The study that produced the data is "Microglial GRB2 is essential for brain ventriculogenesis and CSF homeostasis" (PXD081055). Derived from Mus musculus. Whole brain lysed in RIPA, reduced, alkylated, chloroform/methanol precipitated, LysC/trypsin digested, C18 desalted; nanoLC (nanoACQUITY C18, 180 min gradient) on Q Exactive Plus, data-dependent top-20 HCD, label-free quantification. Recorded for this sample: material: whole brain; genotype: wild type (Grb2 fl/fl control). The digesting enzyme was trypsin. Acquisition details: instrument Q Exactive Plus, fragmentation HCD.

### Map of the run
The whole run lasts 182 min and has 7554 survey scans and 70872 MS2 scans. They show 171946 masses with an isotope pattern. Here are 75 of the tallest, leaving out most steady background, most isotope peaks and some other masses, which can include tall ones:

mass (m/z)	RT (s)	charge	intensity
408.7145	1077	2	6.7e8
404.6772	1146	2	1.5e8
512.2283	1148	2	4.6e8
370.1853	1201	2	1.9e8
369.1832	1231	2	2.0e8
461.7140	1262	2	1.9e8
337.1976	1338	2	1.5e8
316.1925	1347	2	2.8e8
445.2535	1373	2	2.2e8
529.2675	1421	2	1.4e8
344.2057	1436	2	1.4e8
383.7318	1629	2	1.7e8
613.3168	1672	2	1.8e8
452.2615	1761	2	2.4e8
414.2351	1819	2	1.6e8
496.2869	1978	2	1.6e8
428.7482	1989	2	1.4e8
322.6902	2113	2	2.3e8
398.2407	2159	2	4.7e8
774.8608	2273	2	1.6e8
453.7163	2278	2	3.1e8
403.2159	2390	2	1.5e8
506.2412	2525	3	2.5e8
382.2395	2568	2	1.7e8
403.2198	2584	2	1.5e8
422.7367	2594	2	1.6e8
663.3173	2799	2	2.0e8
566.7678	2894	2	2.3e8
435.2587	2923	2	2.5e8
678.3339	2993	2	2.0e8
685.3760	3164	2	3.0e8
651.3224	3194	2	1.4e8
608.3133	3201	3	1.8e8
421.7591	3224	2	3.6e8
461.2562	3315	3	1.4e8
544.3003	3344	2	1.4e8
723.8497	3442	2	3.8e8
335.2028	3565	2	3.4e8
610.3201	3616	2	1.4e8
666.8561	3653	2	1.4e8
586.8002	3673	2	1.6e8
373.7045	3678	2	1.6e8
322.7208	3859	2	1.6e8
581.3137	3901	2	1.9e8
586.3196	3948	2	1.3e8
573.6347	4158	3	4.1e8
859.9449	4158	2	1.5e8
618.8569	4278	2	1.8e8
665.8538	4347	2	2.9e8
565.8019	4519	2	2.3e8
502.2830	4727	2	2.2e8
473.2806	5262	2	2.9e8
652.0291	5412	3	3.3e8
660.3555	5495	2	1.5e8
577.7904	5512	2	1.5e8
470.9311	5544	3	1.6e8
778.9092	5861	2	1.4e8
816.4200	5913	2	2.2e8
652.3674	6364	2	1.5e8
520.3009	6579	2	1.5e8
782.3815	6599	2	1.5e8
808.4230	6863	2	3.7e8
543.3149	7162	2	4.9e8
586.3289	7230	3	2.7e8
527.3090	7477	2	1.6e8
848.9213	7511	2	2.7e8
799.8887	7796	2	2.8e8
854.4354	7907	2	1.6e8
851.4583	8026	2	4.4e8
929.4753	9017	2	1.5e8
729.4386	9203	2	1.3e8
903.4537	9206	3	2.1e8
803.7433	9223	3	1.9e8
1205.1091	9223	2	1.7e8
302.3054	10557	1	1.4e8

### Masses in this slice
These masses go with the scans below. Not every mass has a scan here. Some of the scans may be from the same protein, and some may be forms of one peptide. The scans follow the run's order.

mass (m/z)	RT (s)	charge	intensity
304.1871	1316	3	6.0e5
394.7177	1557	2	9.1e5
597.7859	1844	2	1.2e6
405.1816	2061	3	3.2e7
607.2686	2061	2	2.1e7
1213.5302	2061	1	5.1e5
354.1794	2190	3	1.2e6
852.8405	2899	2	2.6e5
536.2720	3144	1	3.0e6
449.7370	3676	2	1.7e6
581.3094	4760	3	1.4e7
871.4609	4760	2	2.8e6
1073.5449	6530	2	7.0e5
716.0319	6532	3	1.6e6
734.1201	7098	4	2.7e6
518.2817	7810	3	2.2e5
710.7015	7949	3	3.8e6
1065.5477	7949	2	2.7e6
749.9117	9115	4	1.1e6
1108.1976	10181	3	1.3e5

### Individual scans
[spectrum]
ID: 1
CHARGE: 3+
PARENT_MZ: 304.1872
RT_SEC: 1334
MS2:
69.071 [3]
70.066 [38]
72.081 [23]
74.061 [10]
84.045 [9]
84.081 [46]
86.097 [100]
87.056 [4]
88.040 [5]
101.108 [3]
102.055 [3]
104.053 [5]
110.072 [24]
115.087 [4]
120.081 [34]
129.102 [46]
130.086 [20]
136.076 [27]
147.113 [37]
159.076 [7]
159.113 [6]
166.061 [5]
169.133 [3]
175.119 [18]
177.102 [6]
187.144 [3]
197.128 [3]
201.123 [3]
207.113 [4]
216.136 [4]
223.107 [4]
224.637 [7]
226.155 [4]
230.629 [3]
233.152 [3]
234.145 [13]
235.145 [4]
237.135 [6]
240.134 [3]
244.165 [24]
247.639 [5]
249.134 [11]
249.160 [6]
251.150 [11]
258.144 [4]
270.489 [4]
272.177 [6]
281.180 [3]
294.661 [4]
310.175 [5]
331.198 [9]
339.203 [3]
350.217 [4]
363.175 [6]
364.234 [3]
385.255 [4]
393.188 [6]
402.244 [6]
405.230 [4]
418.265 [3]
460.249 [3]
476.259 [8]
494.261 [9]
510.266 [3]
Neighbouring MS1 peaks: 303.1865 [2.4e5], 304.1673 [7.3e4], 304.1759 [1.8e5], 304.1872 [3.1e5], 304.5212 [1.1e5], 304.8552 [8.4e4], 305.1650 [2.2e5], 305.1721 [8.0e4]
Peak labels: 147.113 is y1, 74.061 is y1^2, 234.145 is y2, 418.265 is y4, 339.203 is b6^2, 129.102 is y1-18, 130.086 is y1-17, 216.136 is y2-18, 201.123 is y4-17^2, 249.134 is b2-17, 363.175 is b3-17, 476.259 is b4-17, 101.108 is a1, 84.081 is Imm-K-17, 86.097 is Imm-L/I, 87.056 is Imm-N, 110.072 is Imm-H
Leading candidate: KHNLLASK
How sure: very likely, 85%
Competing matches: -

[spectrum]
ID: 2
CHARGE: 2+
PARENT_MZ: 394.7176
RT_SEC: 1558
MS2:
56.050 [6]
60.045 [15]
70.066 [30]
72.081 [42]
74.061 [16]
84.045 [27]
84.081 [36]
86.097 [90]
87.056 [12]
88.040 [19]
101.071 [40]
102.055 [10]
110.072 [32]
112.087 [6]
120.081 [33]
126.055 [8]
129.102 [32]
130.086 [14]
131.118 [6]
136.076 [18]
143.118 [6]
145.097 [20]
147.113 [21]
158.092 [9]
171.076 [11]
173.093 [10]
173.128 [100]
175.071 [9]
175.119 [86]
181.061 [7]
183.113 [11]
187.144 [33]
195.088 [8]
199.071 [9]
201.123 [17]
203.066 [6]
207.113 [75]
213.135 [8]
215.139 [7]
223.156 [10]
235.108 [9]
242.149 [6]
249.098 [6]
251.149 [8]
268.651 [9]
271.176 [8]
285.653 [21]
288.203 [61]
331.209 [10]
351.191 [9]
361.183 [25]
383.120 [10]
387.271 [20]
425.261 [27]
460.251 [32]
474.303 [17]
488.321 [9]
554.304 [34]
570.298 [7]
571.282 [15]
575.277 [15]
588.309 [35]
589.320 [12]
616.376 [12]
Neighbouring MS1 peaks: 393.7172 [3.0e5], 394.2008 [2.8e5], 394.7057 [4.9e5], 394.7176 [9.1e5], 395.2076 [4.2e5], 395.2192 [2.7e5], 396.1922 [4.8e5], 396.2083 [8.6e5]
Peak labels: 175.119 is y1, 361.183 is y3, 460.251 is y4, 588.309 is y5, 201.123 is b2, 158.092 is y1-17, 570.298 is y5-18, 571.282 is y5-17, 285.653 is y5-18^2, 183.113 is b2-18, 60.045 is a1, 173.128 is a2, 72.081 is Imm-V, 84.045 is Imm-Q-17, 86.097 is Imm-L/I, 88.040 is Imm-D, 101.071 is Imm-Q, 112.087 is Imm-R-17
Leading candidate: SLQVADR
How sure: very likely, 90%
Competing matches: -

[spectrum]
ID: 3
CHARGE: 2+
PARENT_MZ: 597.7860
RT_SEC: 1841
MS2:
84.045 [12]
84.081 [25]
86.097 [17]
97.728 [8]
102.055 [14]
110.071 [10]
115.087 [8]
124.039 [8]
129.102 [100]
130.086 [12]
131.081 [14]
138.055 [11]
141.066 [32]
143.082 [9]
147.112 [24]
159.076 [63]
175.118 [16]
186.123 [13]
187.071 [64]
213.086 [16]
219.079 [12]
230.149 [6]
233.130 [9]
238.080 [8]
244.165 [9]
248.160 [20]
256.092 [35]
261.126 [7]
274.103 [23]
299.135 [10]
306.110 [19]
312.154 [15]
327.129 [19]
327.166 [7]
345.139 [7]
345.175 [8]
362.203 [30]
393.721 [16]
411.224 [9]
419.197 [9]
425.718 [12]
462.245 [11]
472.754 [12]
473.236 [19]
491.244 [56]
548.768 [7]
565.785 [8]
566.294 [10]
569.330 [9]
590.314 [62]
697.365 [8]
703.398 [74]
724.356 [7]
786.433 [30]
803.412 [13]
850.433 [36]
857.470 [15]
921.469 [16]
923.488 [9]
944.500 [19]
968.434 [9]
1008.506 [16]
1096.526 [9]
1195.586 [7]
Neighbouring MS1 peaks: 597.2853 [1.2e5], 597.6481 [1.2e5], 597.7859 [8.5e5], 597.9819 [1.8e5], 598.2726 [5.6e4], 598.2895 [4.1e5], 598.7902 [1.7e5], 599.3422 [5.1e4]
Peak labels: 147.112 is y1, 248.160 is y2, 362.203 is y3, 491.244 is y4, 590.314 is y5, 703.398 is y6, 850.433 is y7, 425.718 is y7^2, 921.469 is y8, 1008.506 is y9, 187.071 is b2, 274.103 is b3, 345.139 is b4, 129.102 is y1-18, 130.086 is y1-17, 230.149 is y2-18, 345.175 is y3-17, 473.236 is y4-18, 786.433 is y7-64, 393.721 is y7-64^2, 857.470 is y8-64, 944.500 is y9-64, 256.092 is b3-18, 327.129 is b4-18, 159.076 is a2, 565.785 is precursor-64^2, 219.079 is internal AM(ox), 233.130 is internal M(ox)L-28, 261.126 is internal M(ox)L, 306.110 is internal SAM(ox), 419.197 is internal SAM(ox)L, 84.045 is Imm-E-18, 84.081 is Imm-K-17, 86.097 is Imm-L/I, 102.055 is Imm-E
Leading candidate: GESAM(ox)LVENTK
How sure: near certain, 99%
Competing matches: -

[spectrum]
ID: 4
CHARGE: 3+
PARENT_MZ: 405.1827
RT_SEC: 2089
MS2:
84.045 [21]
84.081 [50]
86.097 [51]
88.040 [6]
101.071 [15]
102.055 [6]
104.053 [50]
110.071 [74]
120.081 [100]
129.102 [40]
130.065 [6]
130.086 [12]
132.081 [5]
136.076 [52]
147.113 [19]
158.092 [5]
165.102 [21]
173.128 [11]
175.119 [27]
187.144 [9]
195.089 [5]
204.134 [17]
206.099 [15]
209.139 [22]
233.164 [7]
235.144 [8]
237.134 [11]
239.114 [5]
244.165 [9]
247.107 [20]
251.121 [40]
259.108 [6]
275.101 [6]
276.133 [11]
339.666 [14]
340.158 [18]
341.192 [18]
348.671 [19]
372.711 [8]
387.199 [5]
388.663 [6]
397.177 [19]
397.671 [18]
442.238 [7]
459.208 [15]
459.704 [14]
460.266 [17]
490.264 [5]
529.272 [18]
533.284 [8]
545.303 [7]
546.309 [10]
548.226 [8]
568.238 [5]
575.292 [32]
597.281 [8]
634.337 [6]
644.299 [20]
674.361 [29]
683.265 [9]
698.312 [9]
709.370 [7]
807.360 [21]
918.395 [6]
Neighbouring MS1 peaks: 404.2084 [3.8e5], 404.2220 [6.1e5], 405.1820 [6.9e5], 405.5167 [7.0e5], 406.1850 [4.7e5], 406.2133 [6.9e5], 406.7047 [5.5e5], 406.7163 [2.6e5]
Peak labels: 147.113 is y1, 204.134 is y2, 341.192 is y3, 442.238 is y4, 529.272 is y5, 644.299 is y6, 807.360 is y7, 129.102 is y1-18, 130.086 is y1-17, 918.395 is y8-17, 459.208 is y8-18^2, 459.704 is y8-17^2, 251.121 is a2, 195.089 is internal HG, 239.114 is internal TH, 276.133 is internal FQ, 84.045 is Imm-Q-17, 84.081 is Imm-K-17, 88.040 is Imm-D, 101.071 is Imm-Q, 104.053 is Imm-M, 110.071 is Imm-H, 120.081 is Imm-F, 136.076 is Imm-Y
Leading candidate: MFQYDSTHGK
How sure: near certain, 99%
Competing matches: -

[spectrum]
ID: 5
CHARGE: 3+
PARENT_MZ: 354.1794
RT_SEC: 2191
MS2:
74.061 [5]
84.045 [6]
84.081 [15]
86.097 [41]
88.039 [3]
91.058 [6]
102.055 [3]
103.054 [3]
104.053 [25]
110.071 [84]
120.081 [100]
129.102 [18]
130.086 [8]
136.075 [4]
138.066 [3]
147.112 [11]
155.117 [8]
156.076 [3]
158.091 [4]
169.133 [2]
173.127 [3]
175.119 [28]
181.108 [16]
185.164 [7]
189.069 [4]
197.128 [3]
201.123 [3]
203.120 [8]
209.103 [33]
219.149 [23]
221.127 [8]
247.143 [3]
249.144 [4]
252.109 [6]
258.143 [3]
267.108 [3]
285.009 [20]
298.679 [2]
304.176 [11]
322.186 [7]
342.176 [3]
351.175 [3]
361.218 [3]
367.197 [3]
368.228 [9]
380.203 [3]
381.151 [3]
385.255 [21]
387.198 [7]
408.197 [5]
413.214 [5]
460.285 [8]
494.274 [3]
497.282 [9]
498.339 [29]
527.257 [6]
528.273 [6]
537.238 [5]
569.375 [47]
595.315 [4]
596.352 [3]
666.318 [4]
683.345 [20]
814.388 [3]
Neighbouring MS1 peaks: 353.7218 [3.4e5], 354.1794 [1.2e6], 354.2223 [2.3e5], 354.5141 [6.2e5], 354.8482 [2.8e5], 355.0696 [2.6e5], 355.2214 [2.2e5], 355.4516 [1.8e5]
Peak labels: 147.112 is y1, 74.061 is y1^2, 413.214 is y3, 527.257 is y4, 683.345 is y6, 342.176 is y6^2, 814.388 is y7, 247.143 is b2, 129.102 is y1-18, 130.086 is y1-17, 258.143 is y2-18, 666.318 is y6-17, 219.149 is a2, 189.069 is internal MG, 252.109 is internal NH, 267.108 is internal HE, 351.175 is internal VNH, 381.151 is internal NHE, 408.197 is internal GVNH, 84.045 is Imm-E-18, 84.081 is Imm-K-17, 102.055 is Imm-E, 104.053 is Imm-M, 110.071 is Imm-H, 120.081 is Imm-F
Leading candidate: FVMGVNHEK
How sure: likely, 70%
Competing matches: -

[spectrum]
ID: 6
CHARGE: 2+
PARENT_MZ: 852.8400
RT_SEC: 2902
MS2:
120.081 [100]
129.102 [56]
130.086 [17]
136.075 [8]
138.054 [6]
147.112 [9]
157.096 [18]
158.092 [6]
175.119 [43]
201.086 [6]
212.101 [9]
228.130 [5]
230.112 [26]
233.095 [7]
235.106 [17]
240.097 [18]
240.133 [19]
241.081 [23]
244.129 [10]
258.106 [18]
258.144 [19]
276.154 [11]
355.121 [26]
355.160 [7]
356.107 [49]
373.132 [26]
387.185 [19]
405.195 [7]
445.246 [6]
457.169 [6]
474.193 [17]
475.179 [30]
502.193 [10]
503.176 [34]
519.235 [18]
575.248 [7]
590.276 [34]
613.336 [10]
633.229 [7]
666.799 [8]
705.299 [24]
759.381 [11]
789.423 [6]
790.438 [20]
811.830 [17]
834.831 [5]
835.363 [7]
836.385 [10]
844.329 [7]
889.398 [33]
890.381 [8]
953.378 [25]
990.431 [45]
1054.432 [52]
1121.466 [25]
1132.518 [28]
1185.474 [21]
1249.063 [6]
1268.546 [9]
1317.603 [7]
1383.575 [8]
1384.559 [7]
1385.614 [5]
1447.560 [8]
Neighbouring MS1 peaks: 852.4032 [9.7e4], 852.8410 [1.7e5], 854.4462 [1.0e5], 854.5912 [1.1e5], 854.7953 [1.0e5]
Peak labels: 147.112 is y1, 276.154 is y2, 405.195 is y3, 519.235 is y4, 590.276 is y5, 705.299 is y6, 953.378 is y8, 1054.432 is y9, 1185.474 is y10, 1447.560 is y12, 258.106 is b2, 373.132 is b3, 129.102 is y1-18, 130.086 is y1-17, 258.144 is y2-18, 387.185 is y3-18, 990.431 is y9-64, 1121.466 is y10-64, 1268.546 is y11-64, 240.097 is b2-18, 241.081 is b2-17, 355.121 is b3-18, 356.107 is b3-17, 502.193 is b4-18, 503.176 is b4-17, 633.229 is b5-18, 230.112 is a2, 844.329 is precursor-17^2, 233.095 is internal MT, 120.081 is Imm-F
Leading candidate: QEDFMTTM(ox)DANEEK
How sure: near certain, 99%
Competing matches: -

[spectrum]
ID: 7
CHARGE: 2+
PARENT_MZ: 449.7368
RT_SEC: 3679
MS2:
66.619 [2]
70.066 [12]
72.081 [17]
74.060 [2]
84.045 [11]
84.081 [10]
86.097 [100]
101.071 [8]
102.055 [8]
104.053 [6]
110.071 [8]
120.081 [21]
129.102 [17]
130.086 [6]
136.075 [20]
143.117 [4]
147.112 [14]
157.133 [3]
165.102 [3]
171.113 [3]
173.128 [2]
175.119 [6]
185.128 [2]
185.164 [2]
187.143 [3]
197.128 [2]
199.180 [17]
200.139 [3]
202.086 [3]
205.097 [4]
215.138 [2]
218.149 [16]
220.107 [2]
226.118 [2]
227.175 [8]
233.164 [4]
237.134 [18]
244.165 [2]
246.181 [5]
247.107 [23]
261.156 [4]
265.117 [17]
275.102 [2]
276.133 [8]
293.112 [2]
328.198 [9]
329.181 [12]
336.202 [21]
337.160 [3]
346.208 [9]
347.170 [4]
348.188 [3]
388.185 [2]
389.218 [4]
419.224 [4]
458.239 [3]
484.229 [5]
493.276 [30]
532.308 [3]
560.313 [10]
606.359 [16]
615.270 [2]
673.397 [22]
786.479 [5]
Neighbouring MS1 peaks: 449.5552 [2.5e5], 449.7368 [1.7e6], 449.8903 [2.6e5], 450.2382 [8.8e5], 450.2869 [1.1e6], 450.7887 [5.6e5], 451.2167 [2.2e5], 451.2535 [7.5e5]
Peak labels: 147.112 is y1, 218.149 is y2, 346.208 is y3, 493.276 is y4, 606.359 is y5, 293.112 is b2, 129.102 is y1-18, 130.086 is y1-17, 200.139 is y2-18, 328.198 is y3-18, 329.181 is y3-17, 275.102 is b2-18, 388.185 is b3-18, 102.055 is a1, 265.117 is a2, 233.164 is internal LF-28, 261.156 is internal LF, 276.133 is internal FQ, 347.170 is internal FQA, 389.218 is internal LFQ, 84.045 is Imm-E-18, 84.081 is Imm-K-17, 86.097 is Imm-L/I, 101.071 is Imm-Q, 120.081 is Imm-F, 136.075 is Imm-Y
Leading candidate: EYLFQAK
How sure: near certain, 99%
Competing matches: -

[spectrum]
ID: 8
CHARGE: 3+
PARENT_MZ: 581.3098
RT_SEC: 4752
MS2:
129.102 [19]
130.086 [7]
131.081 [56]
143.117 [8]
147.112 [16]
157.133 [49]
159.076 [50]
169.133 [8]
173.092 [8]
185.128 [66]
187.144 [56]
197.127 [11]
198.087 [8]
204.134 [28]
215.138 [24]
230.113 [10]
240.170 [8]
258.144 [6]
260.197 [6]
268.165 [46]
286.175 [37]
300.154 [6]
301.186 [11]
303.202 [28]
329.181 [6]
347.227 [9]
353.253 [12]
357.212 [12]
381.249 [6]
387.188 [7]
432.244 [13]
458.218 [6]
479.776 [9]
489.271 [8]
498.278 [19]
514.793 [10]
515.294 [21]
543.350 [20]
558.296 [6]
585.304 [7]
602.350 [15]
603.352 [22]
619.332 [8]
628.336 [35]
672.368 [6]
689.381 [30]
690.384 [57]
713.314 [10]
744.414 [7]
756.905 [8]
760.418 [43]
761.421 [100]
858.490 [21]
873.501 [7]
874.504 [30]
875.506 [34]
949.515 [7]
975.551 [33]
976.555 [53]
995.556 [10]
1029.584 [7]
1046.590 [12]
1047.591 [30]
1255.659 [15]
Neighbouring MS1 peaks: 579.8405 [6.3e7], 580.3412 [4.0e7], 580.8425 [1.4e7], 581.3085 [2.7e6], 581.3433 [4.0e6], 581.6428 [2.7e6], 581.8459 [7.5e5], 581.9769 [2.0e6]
Peak labels: 147.112 is y1, 260.197 is y2, 347.227 is y3, 543.350 is y5, 858.490 is y8, 995.556 is y9, 498.278 is y9^2, 1255.659 is y11, 628.336 is y11^2, 756.905 is y14^2, 159.076 is b2, 230.113 is b3, 129.102 is y1-18, 130.086 is y1-17, 215.138 is y4-17^2, 489.271 is y9-18^2, 619.332 is y11-18^2, 131.081 is a2, 258.144 is internal SGI, 268.165 is internal GIP, 329.181 is internal ASGI
Leading candidate: SAASGIPYHSEVPVSLK
How sure: near certain, 99%
Competing matches: -

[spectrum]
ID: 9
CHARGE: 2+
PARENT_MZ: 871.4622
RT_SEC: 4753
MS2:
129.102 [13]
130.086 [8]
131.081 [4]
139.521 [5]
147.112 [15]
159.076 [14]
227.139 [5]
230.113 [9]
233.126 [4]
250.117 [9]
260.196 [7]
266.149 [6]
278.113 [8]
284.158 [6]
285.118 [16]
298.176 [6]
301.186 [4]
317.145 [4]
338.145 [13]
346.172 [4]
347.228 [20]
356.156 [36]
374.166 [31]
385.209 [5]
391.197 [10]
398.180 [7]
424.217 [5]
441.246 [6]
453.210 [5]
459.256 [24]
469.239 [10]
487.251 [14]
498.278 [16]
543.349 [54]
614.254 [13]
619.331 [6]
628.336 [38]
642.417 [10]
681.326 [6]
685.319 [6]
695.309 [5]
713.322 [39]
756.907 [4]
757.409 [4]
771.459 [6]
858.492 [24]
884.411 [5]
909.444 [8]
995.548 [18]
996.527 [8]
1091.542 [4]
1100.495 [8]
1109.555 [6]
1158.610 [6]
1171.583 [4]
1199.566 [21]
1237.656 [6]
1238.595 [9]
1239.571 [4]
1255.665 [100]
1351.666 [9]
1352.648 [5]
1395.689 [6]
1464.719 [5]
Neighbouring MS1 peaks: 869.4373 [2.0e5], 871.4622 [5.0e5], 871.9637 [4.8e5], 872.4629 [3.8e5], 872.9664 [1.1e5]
The same neutral mass as scan 8, in a different charge state and at about the same time. The peaks in common include scan 8's y3, y5, y8, y9, y9^2, y11, y11^2 and y14^2.
Peak labels: 147.112 is y1, 260.196 is y2, 347.228 is y3, 543.349 is y5, 642.417 is y6, 771.459 is y7, 858.492 is y8, 995.548 is y9, 498.278 is y9^2, 1158.610 is y10, 1255.665 is y11, 628.336 is y11^2, 756.907 is y14^2, 159.076 is b2, 230.113 is b3, 317.145 is b4, 374.166 is b5, 487.251 is b6, 1100.495 is b11, 1199.566 is b12, 1395.689 is b14, 129.102 is y1-18, 130.086 is y1-17, 1237.656 is y11-18, 619.331 is y11-18^2, 356.156 is b5-18, 469.239 is b6-18, 1464.719 is b15-18, 131.081 is a2, 346.172 is a5, 459.256 is a6, 266.149 is internal PVS-18, 284.158 is internal PVS, 398.180 is internal PYH, 453.210 is internal HSEV, 614.254 is internal PYHSE, 713.322 is internal PYHSEV, 757.409 is y14^2 13C
Leading candidate: SAASGIPYHSEVPVSLK
How sure: near certain, 99%
Competing matches: -

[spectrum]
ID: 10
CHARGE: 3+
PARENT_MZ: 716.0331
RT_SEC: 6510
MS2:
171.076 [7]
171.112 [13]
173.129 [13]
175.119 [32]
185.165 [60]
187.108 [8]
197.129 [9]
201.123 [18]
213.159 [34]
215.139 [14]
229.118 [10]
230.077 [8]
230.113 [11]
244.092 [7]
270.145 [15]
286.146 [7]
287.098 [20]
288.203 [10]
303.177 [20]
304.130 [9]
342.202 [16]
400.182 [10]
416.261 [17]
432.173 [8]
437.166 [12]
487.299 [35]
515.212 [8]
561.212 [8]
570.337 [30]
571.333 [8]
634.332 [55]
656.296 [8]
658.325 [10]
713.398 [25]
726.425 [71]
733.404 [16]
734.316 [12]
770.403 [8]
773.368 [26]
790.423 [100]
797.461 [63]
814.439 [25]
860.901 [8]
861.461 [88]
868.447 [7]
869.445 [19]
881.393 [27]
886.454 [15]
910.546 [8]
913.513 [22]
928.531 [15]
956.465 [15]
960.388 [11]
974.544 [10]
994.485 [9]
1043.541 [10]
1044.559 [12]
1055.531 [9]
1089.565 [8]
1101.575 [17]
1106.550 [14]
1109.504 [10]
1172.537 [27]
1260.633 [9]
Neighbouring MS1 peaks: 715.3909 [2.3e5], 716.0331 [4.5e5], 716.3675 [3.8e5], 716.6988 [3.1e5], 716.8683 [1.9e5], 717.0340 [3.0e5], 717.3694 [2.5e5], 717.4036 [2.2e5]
Peak labels: 175.119 is y1, 303.177 is y2, 416.261 is y3, 487.299 is y4, 634.332 is y5, 733.404 is y6, 790.423 is y7, 861.461 is y8, 974.544 is y9, 1089.565 is y10, 1260.633 is y12, 213.159 is b2, 342.202 is b3, 773.368 is b7, 886.454 is b8, 1172.537 is b11, 570.337 is y5-64, 726.425 is y7-64, 797.461 is y8-64, 910.546 is y9-64, 868.447 is b8-18, 185.165 is a2, 171.112 is internal LG, 201.123 is internal DL-28, 229.118 is internal DL, 230.077 is internal ND, 230.113 is internal TQ, 244.092 is internal QD, 287.098 is internal GND, 304.130 is internal GVM(ox), 400.182 is internal DLGN, 432.173 is internal STQD
Leading candidate: VIESTQDLGNDLAGVM(ox)ALQR
How sure: near certain, 99%
Competing matches: -

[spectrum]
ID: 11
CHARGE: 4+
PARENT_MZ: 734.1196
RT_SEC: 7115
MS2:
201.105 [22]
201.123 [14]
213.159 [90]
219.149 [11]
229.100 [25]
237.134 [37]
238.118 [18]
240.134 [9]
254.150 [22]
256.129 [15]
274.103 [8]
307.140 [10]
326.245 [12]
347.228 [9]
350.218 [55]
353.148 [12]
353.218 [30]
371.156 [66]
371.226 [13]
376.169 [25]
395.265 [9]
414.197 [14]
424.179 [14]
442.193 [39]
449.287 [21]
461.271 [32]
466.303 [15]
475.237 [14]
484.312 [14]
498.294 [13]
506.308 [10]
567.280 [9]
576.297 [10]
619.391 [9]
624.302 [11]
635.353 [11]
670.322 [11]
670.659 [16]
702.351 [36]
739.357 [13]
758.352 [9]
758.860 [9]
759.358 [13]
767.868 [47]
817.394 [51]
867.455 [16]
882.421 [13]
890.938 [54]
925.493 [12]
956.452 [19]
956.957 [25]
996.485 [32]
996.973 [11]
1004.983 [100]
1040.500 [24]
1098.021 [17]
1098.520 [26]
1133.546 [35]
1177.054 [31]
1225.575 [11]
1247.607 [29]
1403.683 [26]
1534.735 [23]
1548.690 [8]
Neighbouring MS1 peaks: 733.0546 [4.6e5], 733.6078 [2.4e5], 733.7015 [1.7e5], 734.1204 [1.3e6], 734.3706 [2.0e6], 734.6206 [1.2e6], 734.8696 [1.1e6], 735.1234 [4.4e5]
Peak labels: 347.228 is y3, 461.271 is y4, 576.297 is y5, 739.357 is y6, 867.455 is y7, 996.485 is y8, 1133.546 is y9, 567.280 is y9^2, 1247.607 is y10, 624.302 is y10^2, 1403.683 is y12, 702.351 is y12^2, 1534.735 is y13, 767.868 is y13^2, 817.394 is y14^2, 890.938 is y15^2, 956.452 is y16^2, 1004.983 is y17^2, 670.322 is y17^3, 1040.500 is y18^2, 1098.021 is y19^2, 1177.054 is y21^2, 1225.575 is y22^2, 213.159 is b2, 326.245 is b3, 484.312 is b5, 925.493 is b10, 758.860 is y13-18^2, 759.358 is y13-17^2, 882.421 is y15-17^2, 395.265 is b4-18, 466.303 is b5-18, 201.105 is internal PM-28, 201.123 is internal IS, 229.100 is internal PM, 238.118 is internal SAP-18, 256.129 is internal SAP, 274.103 is internal SAD, 371.156 is internal PSAD, 376.169 is internal PMF, 442.193 is internal PSADA, 475.237 is internal PMFV, 670.659 is y17^3 13C, 956.957 is y16^2 13C, 1098.520 is y19^2 13C
Leading candidate: VIISAPSADAPMFVMGVNHEKYDNSLK
How sure: near certain, 99%
Competing matches: -

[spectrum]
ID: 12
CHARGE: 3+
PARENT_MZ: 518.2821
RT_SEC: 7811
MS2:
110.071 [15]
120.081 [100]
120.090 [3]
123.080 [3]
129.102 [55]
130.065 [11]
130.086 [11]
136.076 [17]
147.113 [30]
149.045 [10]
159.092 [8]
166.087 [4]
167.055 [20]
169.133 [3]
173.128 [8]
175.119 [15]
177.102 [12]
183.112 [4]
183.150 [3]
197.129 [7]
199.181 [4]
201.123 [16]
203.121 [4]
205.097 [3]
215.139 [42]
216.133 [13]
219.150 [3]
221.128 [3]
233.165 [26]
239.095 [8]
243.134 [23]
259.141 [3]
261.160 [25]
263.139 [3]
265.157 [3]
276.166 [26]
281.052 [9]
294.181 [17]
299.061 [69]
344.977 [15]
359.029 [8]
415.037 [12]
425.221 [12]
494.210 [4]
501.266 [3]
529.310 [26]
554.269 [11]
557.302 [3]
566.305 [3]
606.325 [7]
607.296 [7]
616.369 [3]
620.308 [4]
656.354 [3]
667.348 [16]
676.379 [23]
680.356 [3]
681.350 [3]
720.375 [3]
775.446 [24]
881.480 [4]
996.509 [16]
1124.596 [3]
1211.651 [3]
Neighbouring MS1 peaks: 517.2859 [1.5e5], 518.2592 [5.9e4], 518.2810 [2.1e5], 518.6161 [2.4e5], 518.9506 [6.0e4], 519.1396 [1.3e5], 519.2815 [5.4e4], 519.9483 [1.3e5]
Peak labels: 147.113 is y1, 294.181 is y2, 425.221 is y3, 554.269 is y4, 667.348 is y5, 881.480 is y7, 996.509 is y8, 1124.596 is y9, 606.325 is y10^2, 720.375 is y12^2, 243.134 is b2, 129.102 is y1-18, 130.086 is y1-17, 215.139 is a2, 120.081 is Imm-F
Leading candidate: LEVSKDTLLEMFK
How sure: near certain, 99%
Competing matches: -

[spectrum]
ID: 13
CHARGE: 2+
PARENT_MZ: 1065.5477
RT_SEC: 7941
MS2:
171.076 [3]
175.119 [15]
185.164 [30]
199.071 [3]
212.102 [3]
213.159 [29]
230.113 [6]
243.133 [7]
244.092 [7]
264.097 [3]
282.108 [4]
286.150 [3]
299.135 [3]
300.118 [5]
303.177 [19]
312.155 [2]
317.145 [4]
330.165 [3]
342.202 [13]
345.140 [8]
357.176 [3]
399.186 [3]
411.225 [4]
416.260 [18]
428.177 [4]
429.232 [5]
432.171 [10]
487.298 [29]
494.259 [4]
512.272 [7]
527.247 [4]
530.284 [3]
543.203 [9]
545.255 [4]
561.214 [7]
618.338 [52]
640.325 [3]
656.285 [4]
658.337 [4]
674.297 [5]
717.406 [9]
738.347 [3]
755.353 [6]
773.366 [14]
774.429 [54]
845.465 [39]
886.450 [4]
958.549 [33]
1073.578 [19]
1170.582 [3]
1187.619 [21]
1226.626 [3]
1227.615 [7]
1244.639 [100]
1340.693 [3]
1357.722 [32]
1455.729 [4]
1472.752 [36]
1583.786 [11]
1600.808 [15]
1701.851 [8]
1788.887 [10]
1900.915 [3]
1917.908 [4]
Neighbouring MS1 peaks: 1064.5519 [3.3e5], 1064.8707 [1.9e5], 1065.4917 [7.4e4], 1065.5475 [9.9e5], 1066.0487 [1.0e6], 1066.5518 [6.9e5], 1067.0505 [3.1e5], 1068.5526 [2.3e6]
Compared with scan 10, this peptide measures about 16.00 Da lighter. Shared peaks include scan 10's b2, b3, b7, b8, y1, y2, y3 and y4. Moved by the same mass: scan 10's y5 to 618.338, y6 to 717.406, y7 to 774.429, y8 to 845.465, y9 to 958.549.
Peak labels: 175.119 is y1, 303.177 is y2, 416.260 is y3, 487.298 is y4, 618.338 is y5, 717.406 is y6, 774.429 is y7, 845.465 is y8, 958.549 is y9, 1073.578 is y10, 1187.619 is y11, 1244.639 is y12, 1357.722 is y13, 1472.752 is y14, 1600.808 is y15, 1701.851 is y16, 1788.887 is y17, 213.159 is b2, 342.202 is b3, 429.232 is b4, 530.284 is b5, 658.337 is b6, 773.366 is b7, 886.450 is b8, 286.150 is y2-17, 1170.582 is y11-17, 1226.626 is y12-18, 1227.615 is y12-17, 1340.693 is y13-17, 1455.729 is y14-17, 1583.786 is y15-17, 1900.915 is y18-17, 411.225 is b4-18, 512.272 is b5-18, 640.325 is b6-18, 755.353 is b7-18, 185.164 is a2, 212.102 is internal TQ-18, 230.113 is internal TQ, 243.133 is internal IE, 244.092 is internal QD, 299.135 is internal STQ-18, 312.155 is internal IES-18, 317.145 is internal STQ, 330.165 is internal IES, 345.140 is internal TQD, 357.176 is internal QDL, 432.171 is internal STQD
Leading candidate: VIESTQDLGNDLAGVMALQR
How sure: near certain, 99%
Competing matches: -

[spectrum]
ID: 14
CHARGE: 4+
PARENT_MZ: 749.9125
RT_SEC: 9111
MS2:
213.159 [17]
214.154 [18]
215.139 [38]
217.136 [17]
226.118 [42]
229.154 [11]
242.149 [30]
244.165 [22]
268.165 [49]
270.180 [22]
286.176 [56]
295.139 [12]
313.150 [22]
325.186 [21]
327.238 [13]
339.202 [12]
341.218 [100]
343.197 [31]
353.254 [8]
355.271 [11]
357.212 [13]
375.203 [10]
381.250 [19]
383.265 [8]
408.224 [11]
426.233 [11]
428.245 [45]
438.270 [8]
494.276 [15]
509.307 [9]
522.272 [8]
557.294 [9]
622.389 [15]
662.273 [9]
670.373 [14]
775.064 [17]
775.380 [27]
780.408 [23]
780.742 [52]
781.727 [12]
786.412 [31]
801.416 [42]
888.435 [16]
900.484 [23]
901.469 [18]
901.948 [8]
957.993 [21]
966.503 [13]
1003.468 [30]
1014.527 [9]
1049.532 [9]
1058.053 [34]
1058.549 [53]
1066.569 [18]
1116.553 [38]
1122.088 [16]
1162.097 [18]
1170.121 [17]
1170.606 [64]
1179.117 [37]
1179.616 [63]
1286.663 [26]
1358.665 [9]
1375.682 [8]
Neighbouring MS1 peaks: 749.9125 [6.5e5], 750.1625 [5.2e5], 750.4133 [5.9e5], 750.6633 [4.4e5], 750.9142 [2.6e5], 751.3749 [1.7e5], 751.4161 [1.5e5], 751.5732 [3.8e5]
Peak labels: 244.165 is y2, 341.218 is y3, 428.245 is y4, 557.294 is y5, 670.373 is y6, 966.503 is y17^2, 1066.569 is y19^2, 1179.117 is y21^2, 786.412 is y21^3, 286.176 is b3, 957.993 is y17-17^2, 1014.527 is y18-17^2, 1058.053 is y19-17^2, 1170.121 is y21-18^2, 1170.606 is y21-17^2, 268.165 is b3-18, 381.250 is b4-18, 509.307 is b6-18, 622.389 is b7-18, 242.149 is internal IAG, 295.139 is internal PQS-18, 313.150 is internal PQS, 339.202 is internal IPQ, 343.197 is internal TIAG, 426.233 is internal IPQS, 1058.549 is y19-17^2 13C, 1179.616 is y21^2 13C
Leading candidate: AITIAGIPQSIIECVKQICVVM(ox)LESPPK
How sure: very likely, 85%
Competing matches: -

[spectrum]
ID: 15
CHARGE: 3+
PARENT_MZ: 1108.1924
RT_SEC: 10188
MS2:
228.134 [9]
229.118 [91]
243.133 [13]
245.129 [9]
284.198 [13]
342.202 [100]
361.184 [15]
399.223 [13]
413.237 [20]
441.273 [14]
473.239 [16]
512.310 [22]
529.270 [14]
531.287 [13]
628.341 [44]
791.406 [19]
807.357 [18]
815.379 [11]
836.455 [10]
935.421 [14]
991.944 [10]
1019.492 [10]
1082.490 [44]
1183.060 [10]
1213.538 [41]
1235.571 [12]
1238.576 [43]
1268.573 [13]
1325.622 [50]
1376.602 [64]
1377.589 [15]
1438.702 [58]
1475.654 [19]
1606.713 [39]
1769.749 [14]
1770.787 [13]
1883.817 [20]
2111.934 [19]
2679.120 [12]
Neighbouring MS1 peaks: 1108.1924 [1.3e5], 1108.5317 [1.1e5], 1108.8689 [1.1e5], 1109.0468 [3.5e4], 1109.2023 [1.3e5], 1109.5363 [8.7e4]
Peak labels: 529.270 is y5, 807.357 is y7, 935.421 is y8, 1082.490 is y9, 1213.538 is y10, 1376.602 is y11, 1475.654 is y12, 1606.713 is y13, 1769.749 is y14, 1883.817 is y15, 2111.934 is y17, 229.118 is b2, 342.202 is b3, 441.273 is b4, 512.310 is b5, 836.455 is b8-18, 228.134 is internal IN, 243.133 is internal EI, 245.129 is internal PF, 284.198 is internal IVA, 413.237 is internal EIVA, 473.239 is internal DPFI
Leading candidate: VEIVAINDPFIDLNYMVYMFQYDSTHGK
How sure: very likely, 90%
Competing matches: -

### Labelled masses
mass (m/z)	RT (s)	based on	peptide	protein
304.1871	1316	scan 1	KHNLLASK	Sptbn1
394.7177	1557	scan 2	SLQVADR	Abhd10
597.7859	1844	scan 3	GESAM(ox)LVENTK	Rtn4
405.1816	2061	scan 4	MFQYDSTHGK	Gapdh
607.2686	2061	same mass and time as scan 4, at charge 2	MFQYDSTHGK	Gapdh
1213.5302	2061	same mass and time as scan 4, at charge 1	MFQYDSTHGK	Gapdh
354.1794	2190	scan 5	FVMGVNHEK (uncertain)	Gapdh, if the peptide is right
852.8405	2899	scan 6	QEDFMTTM(ox)DANEEK	Sptbn1
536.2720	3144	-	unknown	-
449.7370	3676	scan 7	EYLFQAK	Sptbn1
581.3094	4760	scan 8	SAASGIPYHSEVPVSLK	Sptbn1
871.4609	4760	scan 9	SAASGIPYHSEVPVSLK	Sptbn1
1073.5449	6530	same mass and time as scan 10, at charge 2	VIESTQDLGNDLAGVM(ox)ALQR	Sptbn1
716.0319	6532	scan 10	VIESTQDLGNDLAGVM(ox)ALQR	Sptbn1
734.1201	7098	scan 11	VIISAPSADAPMFVMGVNHEKYDNSLK	Gapdh
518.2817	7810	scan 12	LEVSKDTLLEMFK	Tars3
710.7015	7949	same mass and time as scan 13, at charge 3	VIESTQDLGNDLAGVMALQR	Sptbn1
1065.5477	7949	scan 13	VIESTQDLGNDLAGVMALQR	Sptbn1
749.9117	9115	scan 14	AITIAGIPQSIIECVKQICVVM(ox)LESPPK	Pcbp2
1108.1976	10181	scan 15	VEIVAINDPFIDLNYMVYMFQYDSTHGK	Gapdh

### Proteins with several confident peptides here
- Scans 1, 6, 7, 8, 9, 10 and 13: 5 peptides of Spectrin beta chain, non-erythrocytic 1 (Sptbn1, Q62261). These scans cover residues 977-996, 1211-1224, 1478-1485, 2241-2257 and 2283-2289 of its 2363 residues.
- Scans 4, 11 and 15: 3 peptides of Glyceraldehyde-3-phosphate dehydrogenase (Gapdh, P16858). These scans cover residues 26-53 and 117-143 of its 333 residues. Scan 5 may belong here too.